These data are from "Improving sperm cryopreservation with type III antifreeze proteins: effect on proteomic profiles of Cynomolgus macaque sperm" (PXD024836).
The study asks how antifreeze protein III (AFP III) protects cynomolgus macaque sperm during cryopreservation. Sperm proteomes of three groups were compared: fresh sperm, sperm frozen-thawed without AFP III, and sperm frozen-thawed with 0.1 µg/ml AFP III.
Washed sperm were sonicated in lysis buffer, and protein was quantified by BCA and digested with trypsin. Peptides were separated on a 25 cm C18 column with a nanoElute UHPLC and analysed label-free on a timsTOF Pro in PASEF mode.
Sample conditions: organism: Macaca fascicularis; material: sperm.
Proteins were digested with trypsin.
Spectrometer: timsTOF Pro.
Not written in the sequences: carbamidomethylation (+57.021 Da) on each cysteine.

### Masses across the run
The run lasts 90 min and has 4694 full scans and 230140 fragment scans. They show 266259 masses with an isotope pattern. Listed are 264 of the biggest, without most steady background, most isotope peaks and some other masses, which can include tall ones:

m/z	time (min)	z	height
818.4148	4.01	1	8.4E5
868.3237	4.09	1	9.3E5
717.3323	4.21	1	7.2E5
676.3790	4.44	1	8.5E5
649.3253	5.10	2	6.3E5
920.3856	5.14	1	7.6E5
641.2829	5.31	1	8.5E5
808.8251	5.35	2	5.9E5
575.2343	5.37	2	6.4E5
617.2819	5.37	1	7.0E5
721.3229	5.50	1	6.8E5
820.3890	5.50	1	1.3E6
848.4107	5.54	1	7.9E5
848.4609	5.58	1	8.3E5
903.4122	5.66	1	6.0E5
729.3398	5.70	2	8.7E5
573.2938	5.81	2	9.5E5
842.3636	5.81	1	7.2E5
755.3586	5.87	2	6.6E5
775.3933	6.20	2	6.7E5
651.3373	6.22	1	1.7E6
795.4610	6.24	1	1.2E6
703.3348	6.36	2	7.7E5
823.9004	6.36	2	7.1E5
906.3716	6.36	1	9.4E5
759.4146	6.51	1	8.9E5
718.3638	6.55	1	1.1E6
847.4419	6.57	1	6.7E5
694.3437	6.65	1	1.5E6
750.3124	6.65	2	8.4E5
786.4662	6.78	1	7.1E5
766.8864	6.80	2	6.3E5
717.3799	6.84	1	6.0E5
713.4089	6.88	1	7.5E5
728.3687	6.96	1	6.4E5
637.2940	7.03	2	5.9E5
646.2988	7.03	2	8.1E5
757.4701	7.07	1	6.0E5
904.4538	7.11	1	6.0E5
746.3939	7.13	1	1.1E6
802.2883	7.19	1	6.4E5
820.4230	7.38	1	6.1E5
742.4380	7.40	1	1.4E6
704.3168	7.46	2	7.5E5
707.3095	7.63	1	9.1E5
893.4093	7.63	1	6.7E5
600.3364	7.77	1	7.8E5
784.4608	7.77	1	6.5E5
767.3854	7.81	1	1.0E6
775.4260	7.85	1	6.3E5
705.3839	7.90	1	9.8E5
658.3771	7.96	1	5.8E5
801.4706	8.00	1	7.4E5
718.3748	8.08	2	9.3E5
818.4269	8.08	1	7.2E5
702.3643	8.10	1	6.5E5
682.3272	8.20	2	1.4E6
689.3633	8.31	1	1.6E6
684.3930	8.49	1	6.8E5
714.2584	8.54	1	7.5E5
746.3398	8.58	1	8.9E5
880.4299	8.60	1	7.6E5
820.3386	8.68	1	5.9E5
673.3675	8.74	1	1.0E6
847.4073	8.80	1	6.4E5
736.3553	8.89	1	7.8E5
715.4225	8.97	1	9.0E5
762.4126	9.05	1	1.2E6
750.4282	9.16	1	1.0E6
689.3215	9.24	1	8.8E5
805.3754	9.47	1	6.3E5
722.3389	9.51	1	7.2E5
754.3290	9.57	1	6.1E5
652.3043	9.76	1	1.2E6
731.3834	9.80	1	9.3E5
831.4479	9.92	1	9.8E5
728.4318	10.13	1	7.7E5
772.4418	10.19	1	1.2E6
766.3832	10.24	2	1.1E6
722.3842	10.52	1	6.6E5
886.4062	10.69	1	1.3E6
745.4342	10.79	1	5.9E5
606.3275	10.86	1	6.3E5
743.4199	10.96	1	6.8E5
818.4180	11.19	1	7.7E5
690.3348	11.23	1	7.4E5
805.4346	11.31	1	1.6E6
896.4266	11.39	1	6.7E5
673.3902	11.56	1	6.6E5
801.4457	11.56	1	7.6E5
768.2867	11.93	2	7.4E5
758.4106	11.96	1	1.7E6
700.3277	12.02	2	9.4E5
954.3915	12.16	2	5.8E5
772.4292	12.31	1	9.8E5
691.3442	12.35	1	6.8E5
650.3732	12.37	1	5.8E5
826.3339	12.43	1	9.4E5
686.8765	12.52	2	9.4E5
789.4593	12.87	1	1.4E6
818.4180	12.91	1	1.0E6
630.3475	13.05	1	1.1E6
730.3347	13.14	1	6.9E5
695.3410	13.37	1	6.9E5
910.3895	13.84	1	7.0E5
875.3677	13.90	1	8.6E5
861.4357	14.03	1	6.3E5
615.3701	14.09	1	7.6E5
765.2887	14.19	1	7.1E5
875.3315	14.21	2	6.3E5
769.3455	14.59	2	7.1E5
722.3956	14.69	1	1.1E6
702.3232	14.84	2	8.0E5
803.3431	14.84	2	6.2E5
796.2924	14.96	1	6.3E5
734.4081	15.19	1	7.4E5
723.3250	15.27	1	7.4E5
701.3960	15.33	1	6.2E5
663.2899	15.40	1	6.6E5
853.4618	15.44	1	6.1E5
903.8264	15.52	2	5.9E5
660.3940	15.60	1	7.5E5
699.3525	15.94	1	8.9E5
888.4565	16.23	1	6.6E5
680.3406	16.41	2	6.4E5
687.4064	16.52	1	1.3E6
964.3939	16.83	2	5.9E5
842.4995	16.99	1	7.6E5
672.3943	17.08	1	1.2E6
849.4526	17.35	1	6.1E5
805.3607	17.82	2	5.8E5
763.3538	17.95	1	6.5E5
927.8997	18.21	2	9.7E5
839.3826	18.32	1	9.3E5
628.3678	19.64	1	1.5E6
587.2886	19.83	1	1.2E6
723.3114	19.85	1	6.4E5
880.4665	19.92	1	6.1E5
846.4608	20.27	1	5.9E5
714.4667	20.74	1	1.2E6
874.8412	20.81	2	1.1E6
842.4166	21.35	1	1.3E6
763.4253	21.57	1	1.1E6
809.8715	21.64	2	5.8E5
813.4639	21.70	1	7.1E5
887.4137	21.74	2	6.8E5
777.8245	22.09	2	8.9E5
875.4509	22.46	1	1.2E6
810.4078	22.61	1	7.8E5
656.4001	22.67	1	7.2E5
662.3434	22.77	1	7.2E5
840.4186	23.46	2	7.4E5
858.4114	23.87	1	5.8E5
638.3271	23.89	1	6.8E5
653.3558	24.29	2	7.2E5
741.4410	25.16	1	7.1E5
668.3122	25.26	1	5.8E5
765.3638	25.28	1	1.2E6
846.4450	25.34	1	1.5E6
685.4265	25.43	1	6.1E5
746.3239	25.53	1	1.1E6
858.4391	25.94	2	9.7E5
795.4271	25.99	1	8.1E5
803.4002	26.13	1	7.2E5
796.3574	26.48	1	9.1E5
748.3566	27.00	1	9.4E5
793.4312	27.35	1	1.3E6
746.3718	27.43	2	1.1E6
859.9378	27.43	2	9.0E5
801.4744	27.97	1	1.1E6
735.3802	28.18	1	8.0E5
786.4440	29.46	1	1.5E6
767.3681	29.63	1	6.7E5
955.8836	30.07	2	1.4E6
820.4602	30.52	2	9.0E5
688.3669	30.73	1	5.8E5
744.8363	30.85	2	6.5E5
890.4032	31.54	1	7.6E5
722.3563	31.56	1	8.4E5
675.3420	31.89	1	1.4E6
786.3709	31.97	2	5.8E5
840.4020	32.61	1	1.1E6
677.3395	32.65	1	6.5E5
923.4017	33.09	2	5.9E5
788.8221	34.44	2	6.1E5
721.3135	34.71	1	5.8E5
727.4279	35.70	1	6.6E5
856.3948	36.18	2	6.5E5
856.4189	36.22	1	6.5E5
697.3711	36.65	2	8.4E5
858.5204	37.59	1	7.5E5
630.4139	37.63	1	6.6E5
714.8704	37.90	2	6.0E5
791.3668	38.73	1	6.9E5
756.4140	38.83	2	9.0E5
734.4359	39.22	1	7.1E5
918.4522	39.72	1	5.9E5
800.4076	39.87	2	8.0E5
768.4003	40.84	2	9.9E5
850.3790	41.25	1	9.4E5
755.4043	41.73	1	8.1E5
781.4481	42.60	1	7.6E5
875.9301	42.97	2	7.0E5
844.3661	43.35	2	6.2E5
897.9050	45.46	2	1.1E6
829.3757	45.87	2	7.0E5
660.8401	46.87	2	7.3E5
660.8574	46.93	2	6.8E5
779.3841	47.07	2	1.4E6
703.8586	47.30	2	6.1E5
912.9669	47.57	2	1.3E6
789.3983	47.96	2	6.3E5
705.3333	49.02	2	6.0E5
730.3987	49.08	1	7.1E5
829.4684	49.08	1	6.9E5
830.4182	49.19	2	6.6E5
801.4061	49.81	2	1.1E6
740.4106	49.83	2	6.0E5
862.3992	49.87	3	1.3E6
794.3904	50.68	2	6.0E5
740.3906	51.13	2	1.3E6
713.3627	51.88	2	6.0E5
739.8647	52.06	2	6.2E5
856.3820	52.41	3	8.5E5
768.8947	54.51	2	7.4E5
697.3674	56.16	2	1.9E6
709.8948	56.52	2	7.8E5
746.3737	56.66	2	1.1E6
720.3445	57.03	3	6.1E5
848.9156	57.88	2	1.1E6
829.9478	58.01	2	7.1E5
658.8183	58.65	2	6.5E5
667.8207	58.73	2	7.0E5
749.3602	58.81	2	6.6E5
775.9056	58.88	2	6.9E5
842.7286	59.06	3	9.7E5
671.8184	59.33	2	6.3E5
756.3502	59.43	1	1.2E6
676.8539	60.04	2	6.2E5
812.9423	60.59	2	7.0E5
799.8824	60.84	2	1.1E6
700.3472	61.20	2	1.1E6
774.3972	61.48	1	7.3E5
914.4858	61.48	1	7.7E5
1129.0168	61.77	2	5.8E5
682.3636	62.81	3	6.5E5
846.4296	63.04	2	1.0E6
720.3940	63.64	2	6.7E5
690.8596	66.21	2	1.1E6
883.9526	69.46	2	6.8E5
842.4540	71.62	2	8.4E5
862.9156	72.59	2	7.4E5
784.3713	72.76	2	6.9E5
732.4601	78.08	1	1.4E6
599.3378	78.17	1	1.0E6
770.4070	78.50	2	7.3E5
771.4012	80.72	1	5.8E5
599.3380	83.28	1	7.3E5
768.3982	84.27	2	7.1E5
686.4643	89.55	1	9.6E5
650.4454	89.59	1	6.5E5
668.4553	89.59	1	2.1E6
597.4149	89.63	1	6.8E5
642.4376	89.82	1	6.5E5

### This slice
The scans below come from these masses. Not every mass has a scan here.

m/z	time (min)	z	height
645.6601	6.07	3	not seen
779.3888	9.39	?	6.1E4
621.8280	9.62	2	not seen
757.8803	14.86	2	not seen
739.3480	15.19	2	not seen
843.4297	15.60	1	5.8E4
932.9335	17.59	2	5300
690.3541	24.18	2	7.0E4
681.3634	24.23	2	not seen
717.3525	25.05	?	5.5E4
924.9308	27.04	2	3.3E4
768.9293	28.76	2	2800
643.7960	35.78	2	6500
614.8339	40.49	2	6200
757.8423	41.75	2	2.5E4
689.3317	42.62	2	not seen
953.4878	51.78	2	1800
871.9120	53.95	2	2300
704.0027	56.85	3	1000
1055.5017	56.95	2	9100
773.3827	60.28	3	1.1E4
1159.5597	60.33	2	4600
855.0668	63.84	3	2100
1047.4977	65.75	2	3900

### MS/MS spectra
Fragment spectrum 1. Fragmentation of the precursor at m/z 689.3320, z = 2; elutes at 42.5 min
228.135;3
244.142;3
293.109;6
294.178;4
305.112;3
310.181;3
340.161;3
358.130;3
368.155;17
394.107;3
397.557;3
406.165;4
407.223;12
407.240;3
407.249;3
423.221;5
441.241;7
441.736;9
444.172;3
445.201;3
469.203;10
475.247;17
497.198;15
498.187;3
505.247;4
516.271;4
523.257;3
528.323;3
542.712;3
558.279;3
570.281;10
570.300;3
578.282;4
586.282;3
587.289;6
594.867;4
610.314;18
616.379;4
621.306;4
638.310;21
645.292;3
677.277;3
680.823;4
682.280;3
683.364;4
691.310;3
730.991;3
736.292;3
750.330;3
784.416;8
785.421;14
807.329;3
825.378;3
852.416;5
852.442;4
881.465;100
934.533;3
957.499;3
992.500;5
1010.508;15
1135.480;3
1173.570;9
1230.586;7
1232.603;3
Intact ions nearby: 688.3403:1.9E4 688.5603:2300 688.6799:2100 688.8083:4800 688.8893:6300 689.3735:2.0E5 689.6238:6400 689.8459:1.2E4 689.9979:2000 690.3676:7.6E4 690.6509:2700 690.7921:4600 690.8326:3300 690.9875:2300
Leading candidate: FGYEPTIYYPK
Conf.: near certain, 99%
Labelled peaks: y3 407.223; y4 570.281; y5 683.364; y6 784.416; y7 881.465; y7++ 441.241; y8 1010.508; y9 1173.570; y9++ 587.289; y10 1230.586; b3 368.155; b4 497.198; y8-H2O 992.500; y9-H2O++ 578.282; b6-H2O 677.277; a3 340.161; a4 469.203; parent-NH3++ 680.823; int. YE 293.109; int. PTIY 475.247; int. PTIYY 638.310

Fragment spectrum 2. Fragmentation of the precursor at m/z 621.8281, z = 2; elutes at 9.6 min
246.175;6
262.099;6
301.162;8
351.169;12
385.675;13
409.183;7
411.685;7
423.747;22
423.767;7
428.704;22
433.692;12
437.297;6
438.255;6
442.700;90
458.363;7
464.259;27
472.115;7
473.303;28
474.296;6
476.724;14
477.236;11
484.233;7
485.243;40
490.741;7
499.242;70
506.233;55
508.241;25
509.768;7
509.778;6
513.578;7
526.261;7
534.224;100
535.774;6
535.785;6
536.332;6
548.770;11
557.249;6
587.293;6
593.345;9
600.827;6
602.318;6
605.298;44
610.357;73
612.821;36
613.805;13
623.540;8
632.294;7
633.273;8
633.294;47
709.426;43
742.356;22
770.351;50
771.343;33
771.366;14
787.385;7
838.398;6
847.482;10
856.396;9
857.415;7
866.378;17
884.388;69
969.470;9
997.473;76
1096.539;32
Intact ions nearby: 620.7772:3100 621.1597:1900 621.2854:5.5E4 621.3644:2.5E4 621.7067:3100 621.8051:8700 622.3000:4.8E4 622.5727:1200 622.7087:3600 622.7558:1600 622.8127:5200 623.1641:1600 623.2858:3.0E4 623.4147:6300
Leading candidate: E(-18.01)LGDHVHNLVK
Conf.: likely, 80%
Next best: ELGD(-18.01)HVHNLVK (long shot, 5%); other (long shot, 15%)
Positional isomers that this scan does not fully resolve.
Labelled peaks for the leading candidate: y2 246.175; y4 473.303; y5 610.357; y6 709.426; y7++ 423.747; y9++ 509.778; b5 534.224; b6 633.294; b7 770.351; b7++ 385.675; b8 884.388; b8++ 442.700; b9 997.473; b9++ 499.242; b10 1096.539; b10++ 548.770; b8-H2O 866.378; b8-H2O++ 433.692; a5 506.233; a6 605.298; a7 742.356; a8 856.396; parent-H2O++ 612.821; int. VHNL 464.259

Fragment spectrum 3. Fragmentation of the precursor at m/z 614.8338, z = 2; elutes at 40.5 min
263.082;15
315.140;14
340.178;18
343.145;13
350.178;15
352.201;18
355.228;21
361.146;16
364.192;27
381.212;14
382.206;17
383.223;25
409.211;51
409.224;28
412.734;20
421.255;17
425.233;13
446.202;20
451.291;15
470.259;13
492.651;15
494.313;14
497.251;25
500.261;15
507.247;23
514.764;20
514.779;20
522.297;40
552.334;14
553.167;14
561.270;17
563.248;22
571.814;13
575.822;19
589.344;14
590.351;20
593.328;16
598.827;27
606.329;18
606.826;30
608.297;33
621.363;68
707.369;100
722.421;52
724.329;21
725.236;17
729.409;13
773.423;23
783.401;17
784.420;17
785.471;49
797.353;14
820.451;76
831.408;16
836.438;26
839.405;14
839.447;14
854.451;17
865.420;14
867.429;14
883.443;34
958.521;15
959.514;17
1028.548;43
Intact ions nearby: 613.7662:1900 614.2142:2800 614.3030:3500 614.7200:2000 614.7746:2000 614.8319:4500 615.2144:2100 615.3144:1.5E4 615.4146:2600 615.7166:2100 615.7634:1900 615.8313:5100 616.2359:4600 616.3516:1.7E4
Leading candidate: SLAHLVTCLSK
Conf.: near certain, 98%
Labelled peaks: y4 507.247; y5 608.297; y6 707.369; y7 820.451; y9 1028.548; y9++ 514.779; b4 409.224; b5 522.297; b6 621.363; b7 722.421; y8-H2O++ 470.259; parent-NH3++ 606.329; int. AHLV 421.255

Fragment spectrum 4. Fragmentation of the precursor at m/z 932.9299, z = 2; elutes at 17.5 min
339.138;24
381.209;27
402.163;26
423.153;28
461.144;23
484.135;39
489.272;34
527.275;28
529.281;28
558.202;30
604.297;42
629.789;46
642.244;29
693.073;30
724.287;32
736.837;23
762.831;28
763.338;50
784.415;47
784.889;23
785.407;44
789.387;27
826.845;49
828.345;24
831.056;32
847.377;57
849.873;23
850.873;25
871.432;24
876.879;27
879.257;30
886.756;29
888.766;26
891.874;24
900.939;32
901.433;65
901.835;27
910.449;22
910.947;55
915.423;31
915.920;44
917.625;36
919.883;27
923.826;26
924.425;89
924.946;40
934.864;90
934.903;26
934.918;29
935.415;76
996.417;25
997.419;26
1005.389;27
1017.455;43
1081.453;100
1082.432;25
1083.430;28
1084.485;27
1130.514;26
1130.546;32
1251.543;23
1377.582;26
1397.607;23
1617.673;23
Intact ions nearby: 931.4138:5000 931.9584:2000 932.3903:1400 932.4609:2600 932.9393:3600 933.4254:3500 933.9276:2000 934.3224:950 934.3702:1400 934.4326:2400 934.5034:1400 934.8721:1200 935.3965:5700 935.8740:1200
Leading candidate: LVEQGSGLSM(+15.99)DQDSNIR
Conf.: very likely, 90%
Labelled peaks: y4 489.272; y5 604.297; y7 847.377; y9 1081.453; y11 1251.543; y15++ 826.845; b5 527.275; b8 784.415; b9 871.432; y13-H2O 1377.582; parent-NH3++ 924.425

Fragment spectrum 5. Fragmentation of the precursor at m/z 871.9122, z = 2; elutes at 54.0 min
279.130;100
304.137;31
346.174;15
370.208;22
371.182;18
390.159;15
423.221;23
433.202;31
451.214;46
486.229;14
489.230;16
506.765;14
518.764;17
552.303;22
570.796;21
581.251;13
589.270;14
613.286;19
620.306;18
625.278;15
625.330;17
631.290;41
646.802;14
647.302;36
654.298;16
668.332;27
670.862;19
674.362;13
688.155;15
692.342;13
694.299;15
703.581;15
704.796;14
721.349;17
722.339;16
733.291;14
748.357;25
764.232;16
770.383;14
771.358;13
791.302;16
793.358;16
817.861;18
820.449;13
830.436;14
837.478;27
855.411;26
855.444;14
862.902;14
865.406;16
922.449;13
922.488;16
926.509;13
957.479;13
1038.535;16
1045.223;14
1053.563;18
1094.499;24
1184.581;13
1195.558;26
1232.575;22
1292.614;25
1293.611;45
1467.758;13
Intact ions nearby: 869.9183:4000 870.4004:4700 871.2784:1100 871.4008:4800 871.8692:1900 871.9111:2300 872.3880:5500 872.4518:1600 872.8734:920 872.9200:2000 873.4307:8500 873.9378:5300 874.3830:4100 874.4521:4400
Leading candidate: TTTFPTGDFTPEIGMK
Conf.: likely, 70%
Next best: other (long shot, 30%)
Labelled peaks: y6 674.362; y8 922.488; y10 1094.499; y11 1195.558; y12 1292.614; y12++ 646.802; b4 451.214; y11-H2O++ 589.270; b4-H2O 433.202; a4 423.221; parent-H2O++ 862.902

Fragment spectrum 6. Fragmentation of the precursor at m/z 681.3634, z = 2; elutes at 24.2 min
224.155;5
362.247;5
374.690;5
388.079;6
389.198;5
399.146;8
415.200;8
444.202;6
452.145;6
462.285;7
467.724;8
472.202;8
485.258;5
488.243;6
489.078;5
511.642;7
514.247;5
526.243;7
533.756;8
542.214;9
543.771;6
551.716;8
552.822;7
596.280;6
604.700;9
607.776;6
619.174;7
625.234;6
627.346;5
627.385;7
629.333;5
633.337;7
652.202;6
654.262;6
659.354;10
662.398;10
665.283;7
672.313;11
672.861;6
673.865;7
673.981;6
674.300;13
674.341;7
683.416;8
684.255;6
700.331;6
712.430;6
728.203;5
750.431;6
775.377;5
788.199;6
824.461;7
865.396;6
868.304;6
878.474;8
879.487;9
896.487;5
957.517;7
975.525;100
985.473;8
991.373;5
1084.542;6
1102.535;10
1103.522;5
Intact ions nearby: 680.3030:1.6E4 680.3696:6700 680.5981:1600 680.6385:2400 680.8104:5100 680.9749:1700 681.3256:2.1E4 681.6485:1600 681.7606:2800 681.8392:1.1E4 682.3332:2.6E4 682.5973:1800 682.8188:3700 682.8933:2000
Leading candidate: (-18.01)-EFKPESSLTTLK
Conf.: long shot, 35%
Next best: other (likely, 65%)
Labelled peaks: y4 462.285; y6 662.398; y8 878.474; y9 975.525; b6 700.331; b10 1102.535; y9-H2O 957.517; b5-NH3 596.280; b10-H2O 1084.542; parent-NH3++ 672.861; int. SSLT 389.198; int. PESSL 514.247

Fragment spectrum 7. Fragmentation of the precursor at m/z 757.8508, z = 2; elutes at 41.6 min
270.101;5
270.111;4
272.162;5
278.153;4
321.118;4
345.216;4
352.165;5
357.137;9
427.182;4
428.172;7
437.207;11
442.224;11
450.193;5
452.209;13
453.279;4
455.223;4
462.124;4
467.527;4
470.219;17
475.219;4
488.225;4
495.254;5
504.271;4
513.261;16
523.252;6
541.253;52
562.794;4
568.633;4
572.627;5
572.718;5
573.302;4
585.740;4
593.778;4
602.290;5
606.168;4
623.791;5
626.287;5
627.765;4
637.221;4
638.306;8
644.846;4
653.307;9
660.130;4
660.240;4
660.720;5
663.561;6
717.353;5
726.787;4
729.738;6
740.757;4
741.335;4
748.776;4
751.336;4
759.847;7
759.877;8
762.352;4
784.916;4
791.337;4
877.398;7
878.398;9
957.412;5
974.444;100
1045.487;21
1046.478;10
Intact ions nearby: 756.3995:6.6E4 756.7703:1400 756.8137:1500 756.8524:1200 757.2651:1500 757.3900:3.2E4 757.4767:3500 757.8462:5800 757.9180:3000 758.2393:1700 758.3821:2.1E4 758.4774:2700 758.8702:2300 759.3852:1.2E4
Leading candidate: PGDSLAPPEVDFDR
Conf.: very likely, 90%
Labelled peaks: y3 437.207; y7 877.398; y8 974.444; y9 1045.487; y9++ 523.252; b3 270.111; b4 357.137; b5 470.219; b6 541.253; b7 638.306; y8-NH3 957.412; b5-H2O 452.209; b8-H2O 717.353; a5 442.224; a6 513.261

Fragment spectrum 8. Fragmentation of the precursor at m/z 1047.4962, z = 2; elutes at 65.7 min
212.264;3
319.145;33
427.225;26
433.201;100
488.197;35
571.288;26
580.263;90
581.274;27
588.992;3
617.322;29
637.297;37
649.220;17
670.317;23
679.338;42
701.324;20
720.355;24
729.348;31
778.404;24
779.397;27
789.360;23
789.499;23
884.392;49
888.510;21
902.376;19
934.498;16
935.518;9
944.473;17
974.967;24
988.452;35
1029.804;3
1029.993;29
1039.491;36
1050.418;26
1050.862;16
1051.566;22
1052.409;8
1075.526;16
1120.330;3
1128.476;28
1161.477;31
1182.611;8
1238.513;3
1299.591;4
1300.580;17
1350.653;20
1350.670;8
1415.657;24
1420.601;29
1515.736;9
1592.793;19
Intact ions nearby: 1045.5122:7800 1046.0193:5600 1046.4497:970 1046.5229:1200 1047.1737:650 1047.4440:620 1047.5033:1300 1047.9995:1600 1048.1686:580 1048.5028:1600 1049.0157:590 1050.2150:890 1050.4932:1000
Leading candidate: GMSLNLESDNVGVVVFGNDK
Conf.: very likely, 90%
Labelled peaks: y4 433.201; y5 580.263; y6 679.338; y7 778.404; y9 934.498; b14 1415.657; y18-H2O++ 944.473; b13-NH3 1299.591

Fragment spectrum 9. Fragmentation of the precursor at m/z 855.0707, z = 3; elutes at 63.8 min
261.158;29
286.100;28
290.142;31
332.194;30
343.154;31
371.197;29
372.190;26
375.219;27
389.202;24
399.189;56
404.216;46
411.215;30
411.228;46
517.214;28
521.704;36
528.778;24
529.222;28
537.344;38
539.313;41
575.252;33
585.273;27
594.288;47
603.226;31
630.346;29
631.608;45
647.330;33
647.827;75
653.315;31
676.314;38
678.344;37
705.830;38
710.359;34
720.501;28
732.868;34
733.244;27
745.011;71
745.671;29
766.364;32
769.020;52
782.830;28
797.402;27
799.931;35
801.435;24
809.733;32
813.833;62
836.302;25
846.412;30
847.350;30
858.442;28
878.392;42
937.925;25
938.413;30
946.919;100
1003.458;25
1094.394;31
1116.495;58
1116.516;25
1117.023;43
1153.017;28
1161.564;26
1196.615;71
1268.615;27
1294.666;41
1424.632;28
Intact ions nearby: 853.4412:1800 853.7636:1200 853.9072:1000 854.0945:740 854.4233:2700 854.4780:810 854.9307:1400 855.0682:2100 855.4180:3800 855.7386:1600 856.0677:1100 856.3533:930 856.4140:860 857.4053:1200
Leading candidate: FLAPELPAVAEFSTSETMGHSADR
Conf.: likely, 75%
Next best: other (long shot, 25%)
Labelled peaks: y2 290.142; y5 585.273; y18++ 946.919; y19++ 1003.458; y21++ 1116.516; b2 261.158; b3 332.194; y18-NH3++ 938.413; y21++ isotope 1117.023

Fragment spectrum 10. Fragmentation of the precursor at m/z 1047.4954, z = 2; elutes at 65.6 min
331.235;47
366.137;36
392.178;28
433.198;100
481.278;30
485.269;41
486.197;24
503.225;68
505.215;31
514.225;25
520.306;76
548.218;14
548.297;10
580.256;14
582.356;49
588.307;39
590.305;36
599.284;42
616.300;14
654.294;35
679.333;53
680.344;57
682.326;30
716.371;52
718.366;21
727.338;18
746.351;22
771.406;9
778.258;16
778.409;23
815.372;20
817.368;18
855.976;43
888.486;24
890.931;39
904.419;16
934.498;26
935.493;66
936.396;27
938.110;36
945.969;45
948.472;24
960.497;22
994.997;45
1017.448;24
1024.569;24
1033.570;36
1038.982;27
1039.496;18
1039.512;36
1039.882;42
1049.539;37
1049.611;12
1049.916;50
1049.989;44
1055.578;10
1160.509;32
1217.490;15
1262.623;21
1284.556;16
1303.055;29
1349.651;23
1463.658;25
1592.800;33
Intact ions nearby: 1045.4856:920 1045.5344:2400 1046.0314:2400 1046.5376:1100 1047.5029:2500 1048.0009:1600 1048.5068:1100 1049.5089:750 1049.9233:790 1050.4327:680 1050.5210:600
The same precursor as scan 8 and at about the same time. Shared peaks include scan 8's y4, y5, y6, y7 and y9.
Leading candidate: GMSLNLESDNVGVVVFGNDK
Conf.: very likely, 90%
Labelled peaks: y4 433.198; y5 580.256; y6 679.333; y7 778.409; y9 934.498; y10 1033.570; y12 1262.623; y13 1349.651; b5 503.225; b6 616.300; b11 1160.509; b5-NH3 486.197; b6-NH3 599.284; b7-H2O 727.338; a6 588.307; parent-NH3++ 1038.982

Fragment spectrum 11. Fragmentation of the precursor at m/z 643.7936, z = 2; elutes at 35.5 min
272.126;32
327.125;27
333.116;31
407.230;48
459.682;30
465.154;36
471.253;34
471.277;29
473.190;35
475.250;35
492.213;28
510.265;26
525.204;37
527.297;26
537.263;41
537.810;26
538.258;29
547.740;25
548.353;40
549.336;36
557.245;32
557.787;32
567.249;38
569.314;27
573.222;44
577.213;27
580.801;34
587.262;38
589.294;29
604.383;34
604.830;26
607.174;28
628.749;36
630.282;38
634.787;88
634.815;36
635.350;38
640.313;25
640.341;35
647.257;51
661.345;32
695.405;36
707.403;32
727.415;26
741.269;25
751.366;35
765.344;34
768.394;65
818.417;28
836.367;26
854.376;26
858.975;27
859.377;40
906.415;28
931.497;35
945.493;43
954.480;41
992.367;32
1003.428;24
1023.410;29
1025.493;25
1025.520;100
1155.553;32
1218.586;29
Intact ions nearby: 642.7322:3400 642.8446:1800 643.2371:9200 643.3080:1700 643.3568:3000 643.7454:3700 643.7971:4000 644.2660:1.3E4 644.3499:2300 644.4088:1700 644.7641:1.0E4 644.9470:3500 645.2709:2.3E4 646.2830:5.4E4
Leading candidate: TCAWQNEIHK
Conf.: near certain, 99%
Labelled peaks: y5 640.341; y6 768.394; y7 954.480; y8 1025.520; b3 333.116; b5 647.257; b8 1003.428; y6-NH3 751.366; parent-H2O++ 634.787

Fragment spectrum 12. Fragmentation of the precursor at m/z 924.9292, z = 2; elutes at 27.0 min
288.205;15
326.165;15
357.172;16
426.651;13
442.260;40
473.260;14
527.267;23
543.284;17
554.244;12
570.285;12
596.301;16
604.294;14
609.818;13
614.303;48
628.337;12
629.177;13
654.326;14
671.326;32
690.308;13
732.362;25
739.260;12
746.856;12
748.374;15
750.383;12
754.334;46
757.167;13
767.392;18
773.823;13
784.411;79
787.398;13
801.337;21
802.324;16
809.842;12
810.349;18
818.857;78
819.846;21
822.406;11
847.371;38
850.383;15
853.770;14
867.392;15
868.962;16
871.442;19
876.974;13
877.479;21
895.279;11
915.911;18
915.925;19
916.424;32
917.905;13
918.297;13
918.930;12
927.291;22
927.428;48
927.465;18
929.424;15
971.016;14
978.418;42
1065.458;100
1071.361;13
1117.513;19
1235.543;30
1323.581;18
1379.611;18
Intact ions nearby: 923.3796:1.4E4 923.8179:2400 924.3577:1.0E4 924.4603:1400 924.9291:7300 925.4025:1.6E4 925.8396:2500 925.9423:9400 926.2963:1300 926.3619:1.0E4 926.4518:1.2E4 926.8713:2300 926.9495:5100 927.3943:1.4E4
Relative to scan 4, this peptide measures about 16.00 Da lighter. The peaks in common include that scan's b5, b8, b9, y5 and y7. Shifted by that mass, divided by the ion's charge: scan 4's y9 to 1065.458, y11 to 1235.543, y15++ to 818.857.
Leading candidate: LVEQGSGLSMDQDSNIR
Conf.: near certain, 99%
Labelled peaks: y2 288.205; y5 604.294; y6 732.362; y7 847.371; y8 978.418; y9 1065.458; y11 1235.543; y13 1379.611; y13++ 690.308; y14++ 754.334; y15++ 818.857; b5 527.267; b6 614.303; b7 671.326; b8 784.411; b9 871.442; b11 1117.513; y15-H2O++ 809.842; y15-NH3++ 810.349; b6-H2O 596.301; b8-NH3 767.392; parent-H2O++ 915.925; parent-NH3++ 916.424; int. VEQ 357.172

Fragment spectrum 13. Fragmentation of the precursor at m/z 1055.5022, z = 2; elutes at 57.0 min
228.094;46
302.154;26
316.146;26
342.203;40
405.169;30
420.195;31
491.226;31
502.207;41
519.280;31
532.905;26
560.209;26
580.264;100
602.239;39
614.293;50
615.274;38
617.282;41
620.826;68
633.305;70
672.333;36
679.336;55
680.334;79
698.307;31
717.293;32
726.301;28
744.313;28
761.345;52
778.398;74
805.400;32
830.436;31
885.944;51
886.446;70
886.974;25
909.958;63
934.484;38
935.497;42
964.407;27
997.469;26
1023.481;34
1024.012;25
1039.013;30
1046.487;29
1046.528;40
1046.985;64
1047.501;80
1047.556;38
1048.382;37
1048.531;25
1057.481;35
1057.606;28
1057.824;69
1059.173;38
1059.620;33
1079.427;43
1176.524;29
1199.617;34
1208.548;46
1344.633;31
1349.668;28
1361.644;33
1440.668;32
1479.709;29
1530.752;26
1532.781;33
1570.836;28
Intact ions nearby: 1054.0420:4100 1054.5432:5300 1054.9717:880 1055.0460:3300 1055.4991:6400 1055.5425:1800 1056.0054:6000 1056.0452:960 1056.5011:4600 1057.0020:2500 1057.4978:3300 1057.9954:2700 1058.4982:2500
Compared with scan 8, this peptide measures about 16.01 Da heavier. Shared peaks include scan 8's y5, y6, y7 and y9.
Leading candidate: GM(+15.99)SLNLESDNVGVVVFGNDK
Conf.: very likely, 90%
Labelled peaks: y5 580.264; y6 679.336; y7 778.398; y9 934.484; y13 1349.668; y17++ 909.958; b4 405.169; b7 761.345; b11 1176.524; b15 1530.752; b3-CH4SO 228.094; b6-H2O 614.293; b6-NH3 615.274; b7-NH3 744.313; parent-H2O++ 1046.487; parent-NH3++ 1046.985

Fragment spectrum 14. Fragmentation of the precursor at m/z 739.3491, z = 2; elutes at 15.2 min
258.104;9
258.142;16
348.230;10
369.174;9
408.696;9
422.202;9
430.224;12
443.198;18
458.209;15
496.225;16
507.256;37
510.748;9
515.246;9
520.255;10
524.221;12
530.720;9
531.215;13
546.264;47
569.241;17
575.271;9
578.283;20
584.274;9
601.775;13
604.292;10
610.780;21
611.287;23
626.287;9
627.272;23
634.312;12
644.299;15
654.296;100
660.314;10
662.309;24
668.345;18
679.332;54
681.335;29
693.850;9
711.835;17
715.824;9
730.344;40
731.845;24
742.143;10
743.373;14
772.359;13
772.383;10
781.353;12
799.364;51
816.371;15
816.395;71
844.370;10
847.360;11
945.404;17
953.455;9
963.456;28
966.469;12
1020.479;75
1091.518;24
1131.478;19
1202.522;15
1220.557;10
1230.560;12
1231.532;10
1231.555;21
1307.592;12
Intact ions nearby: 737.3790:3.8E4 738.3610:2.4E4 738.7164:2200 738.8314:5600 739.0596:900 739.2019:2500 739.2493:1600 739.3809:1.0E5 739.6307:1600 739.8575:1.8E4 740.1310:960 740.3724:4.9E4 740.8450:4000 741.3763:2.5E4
Leading candidate: GLSEAGFHTACVTK
Conf.: near certain, 99%
Labelled peaks: y4 507.256; y5 578.283; y6 679.332; y7 816.395; y7++ 408.696; y8 963.456; y9 1020.479; y9++ 510.748; y10 1091.518; y10++ 546.264; y11 1220.557; y11++ 610.780; y12 1307.592; y12++ 654.296; b3 258.142; b6 515.246; b7 662.309; b8 799.364; b11 1131.478; b12 1230.560; y11-H2O++ 601.775; b4-H2O 369.174; b7-H2O 644.299; b8-H2O 781.353; b10-H2O 953.455; a7 634.312; parent-H2O++ 730.344; int. EAG 258.104; int. GFHT 443.198

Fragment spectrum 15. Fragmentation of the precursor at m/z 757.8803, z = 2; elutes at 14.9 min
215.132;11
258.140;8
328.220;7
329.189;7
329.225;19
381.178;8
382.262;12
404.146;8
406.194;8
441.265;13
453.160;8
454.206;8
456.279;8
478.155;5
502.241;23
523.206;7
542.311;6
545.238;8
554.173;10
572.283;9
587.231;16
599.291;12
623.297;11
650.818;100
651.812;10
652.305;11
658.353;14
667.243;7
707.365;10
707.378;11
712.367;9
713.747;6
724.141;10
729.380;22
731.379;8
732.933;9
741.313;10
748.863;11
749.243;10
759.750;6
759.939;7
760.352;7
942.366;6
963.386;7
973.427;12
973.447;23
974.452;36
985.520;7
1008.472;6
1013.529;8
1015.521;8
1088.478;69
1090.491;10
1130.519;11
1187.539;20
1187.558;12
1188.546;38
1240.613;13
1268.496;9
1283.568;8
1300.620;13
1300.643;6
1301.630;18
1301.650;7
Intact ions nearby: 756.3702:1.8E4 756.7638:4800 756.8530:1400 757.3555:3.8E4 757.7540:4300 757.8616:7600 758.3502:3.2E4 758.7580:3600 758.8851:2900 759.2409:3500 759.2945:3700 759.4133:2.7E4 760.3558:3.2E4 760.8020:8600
Leading candidate: TILVDEDARPEEK
Conf.: near certain, 99%
Labelled peaks: y4 502.241; y5 658.353; y6 729.380; y8 973.447; y9 1088.478; y10 1187.558; y11 1300.643; y11++ 650.818; y12++ 707.365; b3 328.220; b5 542.311; b9 1013.529; y2-H2O 258.140; y6-NH3 712.367; a9 985.520; parent-H2O++ 748.863; int. ILVD 441.265; y11 isotope 1301.650

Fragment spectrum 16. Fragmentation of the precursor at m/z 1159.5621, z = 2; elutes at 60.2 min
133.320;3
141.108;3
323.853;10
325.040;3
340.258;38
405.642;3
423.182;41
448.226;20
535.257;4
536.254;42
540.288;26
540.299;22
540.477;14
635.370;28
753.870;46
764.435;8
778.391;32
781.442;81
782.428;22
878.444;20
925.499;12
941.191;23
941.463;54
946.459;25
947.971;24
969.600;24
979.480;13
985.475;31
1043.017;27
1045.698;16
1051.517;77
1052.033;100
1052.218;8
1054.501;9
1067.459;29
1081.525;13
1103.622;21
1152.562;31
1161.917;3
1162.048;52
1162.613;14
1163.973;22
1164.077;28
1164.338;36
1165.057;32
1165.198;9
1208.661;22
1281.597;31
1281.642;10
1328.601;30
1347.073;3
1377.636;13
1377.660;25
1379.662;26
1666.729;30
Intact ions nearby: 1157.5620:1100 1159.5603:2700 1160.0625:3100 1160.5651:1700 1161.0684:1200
Leading candidate: SEPLLLQCPEATTTELSLCR
Conf.: very likely, 90%
Labelled peaks: y3 448.226; y4 535.257; y7 878.444; y8 979.480; y12 1377.660; y16++ 946.459; y18++ 1051.517; b5 540.299; b7 781.442; b8 941.463; y18-NH3++ 1043.017; b6-H2O 635.370; int. LLL 340.258

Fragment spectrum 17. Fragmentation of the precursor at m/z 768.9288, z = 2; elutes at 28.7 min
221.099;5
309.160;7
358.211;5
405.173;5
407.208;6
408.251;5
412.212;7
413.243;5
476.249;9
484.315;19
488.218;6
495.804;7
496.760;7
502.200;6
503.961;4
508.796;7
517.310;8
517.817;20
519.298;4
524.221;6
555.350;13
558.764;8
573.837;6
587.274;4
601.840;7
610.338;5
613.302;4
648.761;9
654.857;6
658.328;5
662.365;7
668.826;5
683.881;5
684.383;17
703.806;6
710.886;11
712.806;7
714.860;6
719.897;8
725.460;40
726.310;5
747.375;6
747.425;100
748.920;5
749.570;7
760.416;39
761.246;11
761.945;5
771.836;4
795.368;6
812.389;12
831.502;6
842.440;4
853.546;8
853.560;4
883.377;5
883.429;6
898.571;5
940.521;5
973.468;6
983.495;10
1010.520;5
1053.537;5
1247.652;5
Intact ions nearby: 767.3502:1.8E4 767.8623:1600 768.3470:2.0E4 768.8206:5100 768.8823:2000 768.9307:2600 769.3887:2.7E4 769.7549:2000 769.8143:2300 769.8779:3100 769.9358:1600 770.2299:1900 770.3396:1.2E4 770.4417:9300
Leading candidate: unidentified

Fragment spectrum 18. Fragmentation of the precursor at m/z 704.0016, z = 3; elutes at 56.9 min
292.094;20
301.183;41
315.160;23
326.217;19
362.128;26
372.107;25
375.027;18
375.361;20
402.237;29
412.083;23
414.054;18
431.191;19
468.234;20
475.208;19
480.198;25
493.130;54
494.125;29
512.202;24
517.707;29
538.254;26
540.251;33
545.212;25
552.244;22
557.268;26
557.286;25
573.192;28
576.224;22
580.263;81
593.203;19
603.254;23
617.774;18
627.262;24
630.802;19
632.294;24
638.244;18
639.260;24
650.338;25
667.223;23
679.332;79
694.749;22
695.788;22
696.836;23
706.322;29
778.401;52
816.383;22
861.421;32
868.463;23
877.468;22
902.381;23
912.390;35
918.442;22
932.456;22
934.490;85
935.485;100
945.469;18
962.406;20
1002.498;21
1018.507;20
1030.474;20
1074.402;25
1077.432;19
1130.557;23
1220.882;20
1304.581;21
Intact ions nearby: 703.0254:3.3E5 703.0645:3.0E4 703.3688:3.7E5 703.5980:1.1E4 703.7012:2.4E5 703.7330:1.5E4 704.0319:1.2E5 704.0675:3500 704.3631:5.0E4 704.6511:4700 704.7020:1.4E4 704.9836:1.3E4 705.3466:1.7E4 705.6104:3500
Same neutral mass as scan 13, in a different charge state and at about the same time. The peaks in common include scan 13's y5, y6, y7 and y9.
Leading candidate: GM(+15.99)SLNLESDNVGVVVFGNDK
Conf.: very likely, 90%
Labelled peaks: y5 580.263; y6 679.332; y7 778.401; y8 877.468; y9 934.490; b3 292.094; b6 632.294; b10 1077.432; y11-NH3 1130.557; y9 isotope 935.485

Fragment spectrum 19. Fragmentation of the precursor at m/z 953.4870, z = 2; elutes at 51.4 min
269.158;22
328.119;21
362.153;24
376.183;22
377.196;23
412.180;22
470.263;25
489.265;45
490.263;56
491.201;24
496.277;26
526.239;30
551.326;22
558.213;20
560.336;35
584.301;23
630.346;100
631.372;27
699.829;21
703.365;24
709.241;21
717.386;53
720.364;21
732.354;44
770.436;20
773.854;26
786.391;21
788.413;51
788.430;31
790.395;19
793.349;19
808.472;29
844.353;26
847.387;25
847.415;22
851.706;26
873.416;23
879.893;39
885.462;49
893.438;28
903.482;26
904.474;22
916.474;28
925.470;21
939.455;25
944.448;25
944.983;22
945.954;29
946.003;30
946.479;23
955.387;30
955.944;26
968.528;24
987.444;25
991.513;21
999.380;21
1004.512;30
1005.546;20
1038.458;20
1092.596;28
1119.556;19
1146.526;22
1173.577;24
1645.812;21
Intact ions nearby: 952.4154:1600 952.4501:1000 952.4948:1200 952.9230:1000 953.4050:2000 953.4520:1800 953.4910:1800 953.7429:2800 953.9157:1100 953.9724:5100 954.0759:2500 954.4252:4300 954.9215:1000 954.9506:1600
Leading candidate: VIFEVDSLSQASPATVSR
Conf.: near certain, 99%
Labelled peaks: y6 630.346; y7 717.386; y8 788.430; y9 916.474; y16++ 847.415; b4 489.265; b6 703.365; b7 790.395; b8 903.482; b8-H2O 885.462; parent-NH3++ 944.983; int. FEV 376.183

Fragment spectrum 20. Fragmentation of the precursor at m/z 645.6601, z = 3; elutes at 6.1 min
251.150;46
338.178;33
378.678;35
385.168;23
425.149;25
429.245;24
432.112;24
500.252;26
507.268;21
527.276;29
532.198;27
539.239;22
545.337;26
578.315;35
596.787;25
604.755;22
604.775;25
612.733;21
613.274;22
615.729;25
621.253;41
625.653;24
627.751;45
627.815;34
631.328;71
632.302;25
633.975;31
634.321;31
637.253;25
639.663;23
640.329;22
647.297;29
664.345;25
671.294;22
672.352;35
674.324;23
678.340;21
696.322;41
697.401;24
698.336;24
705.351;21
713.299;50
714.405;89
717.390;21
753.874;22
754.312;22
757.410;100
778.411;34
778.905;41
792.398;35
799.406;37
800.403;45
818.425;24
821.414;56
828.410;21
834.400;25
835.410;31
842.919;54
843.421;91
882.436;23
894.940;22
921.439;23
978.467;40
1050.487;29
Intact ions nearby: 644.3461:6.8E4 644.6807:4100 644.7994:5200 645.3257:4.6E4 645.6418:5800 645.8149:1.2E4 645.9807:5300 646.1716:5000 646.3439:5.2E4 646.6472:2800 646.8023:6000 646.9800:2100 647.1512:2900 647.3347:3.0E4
Leading candidate: HLSPAASQEEKPDVK(+43.01)QK
Conf.: very likely, 85%
Next best: other (long shot, 15%)
Labelled peaks: y4 545.337; y6 757.410; y14++ 799.406; y15++ 842.919; b2 251.150; b3 338.178; b7 664.345; b8 792.398; b9 921.439; b10 1050.487; b16++ 894.940; y3-NH3 429.245; y10-NH3++ 627.815; y15-NH3++ 834.400; parent-H2O+++ 639.663; y15++ isotope 843.421

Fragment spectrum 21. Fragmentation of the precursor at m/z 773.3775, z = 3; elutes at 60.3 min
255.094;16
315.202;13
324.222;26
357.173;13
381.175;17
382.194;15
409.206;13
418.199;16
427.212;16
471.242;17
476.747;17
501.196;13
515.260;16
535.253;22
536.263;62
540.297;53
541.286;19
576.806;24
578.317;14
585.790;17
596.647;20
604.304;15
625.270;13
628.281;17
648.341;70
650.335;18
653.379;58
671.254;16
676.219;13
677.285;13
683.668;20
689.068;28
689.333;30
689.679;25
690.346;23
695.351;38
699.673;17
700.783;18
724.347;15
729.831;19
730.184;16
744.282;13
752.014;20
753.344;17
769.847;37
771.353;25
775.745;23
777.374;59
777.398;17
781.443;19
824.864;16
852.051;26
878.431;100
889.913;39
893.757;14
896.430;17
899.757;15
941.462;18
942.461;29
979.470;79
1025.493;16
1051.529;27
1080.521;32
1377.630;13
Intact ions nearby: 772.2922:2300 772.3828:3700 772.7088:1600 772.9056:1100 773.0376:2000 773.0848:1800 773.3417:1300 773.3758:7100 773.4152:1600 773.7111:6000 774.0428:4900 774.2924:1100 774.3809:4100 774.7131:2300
Same neutral mass as scan 16, in a different charge state and at about the same time. Recurring here: scan 16's b5, b7, b8, y4, y7, y8, y12 and y18++.
Leading candidate: SEPLLLQCPEATTTELSLCR
Conf.: near certain, 99%
Labelled peaks: y4 535.253; y5 648.341; y6 777.398; y7 878.431; y8 979.470; y9 1080.521; y12 1377.630; y12++ 689.333; y15++ 889.913; y18++ 1051.529; b4 427.212; b5 540.297; b6 653.379; b7 781.443; b8 941.462; y14-NH3++ 824.864; b4-H2O 409.206; int. PLL 324.222; int. LLQC 515.260

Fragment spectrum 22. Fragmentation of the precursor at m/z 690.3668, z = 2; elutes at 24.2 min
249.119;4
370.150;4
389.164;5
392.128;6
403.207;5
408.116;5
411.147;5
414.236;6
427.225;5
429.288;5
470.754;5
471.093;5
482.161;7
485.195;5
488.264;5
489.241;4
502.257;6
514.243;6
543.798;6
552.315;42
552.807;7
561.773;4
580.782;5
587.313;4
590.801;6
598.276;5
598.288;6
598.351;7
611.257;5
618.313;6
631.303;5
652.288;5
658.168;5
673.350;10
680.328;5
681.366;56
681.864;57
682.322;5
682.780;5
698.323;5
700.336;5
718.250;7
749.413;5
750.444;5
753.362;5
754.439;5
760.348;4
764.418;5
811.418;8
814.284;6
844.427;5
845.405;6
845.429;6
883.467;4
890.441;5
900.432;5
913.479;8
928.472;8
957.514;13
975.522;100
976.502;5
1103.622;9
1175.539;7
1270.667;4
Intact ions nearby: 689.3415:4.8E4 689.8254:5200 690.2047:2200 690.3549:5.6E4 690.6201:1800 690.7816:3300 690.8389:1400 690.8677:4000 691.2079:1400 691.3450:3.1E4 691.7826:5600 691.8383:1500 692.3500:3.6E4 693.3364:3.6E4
Leading candidate: EFKPESSLTTLK
Conf.: very likely, 90%
Labelled peaks: y9 975.522; y9++ 488.264; y10 1103.622; y10++ 552.315; b4 502.257; b5 631.303; y9-H2O 957.514; y10-NH3++ 543.798; b6-H2O 700.336; b8-H2O 900.432; a2 249.119; parent-H2O++ 681.366; parent-NH3++ 681.864; int. PESSL 514.243

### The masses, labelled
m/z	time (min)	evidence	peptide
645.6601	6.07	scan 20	HLSPAASQEEKPDVK(+43.01)QK
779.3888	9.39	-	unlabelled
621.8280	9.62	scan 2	E(-18.01)LGDHVHNLVK (site uncertain)
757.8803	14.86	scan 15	TILVDEDARPEEK
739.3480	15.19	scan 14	GLSEAGFHTACVTK
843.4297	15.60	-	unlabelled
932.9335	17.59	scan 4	LVEQGSGLSM(+15.99)DQDSNIR
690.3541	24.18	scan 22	EFKPESSLTTLK
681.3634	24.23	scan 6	(-18.01)-EFKPESSLTTLK (only a guess)
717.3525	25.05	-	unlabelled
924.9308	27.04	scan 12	LVEQGSGLSMDQDSNIR
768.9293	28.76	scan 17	unlabelled
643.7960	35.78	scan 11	TCAWQNEIHK
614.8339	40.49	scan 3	SLAHLVTCLSK
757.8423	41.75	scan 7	PGDSLAPPEVDFDR
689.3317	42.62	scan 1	FGYEPTIYYPK
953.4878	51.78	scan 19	VIFEVDSLSQASPATVSR
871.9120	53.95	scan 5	TTTFPTGDFTPEIGMK (uncertain)
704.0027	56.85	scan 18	GM(+15.99)SLNLESDNVGVVVFGNDK
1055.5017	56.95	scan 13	GM(+15.99)SLNLESDNVGVVVFGNDK
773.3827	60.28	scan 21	SEPLLLQCPEATTTELSLCR
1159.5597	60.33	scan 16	SEPLLLQCPEATTTELSLCR
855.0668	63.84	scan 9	FLAPELPAVAEFSTSETMGHSADR (uncertain)
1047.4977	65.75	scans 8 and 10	GMSLNLESDNVGVVVFGNDK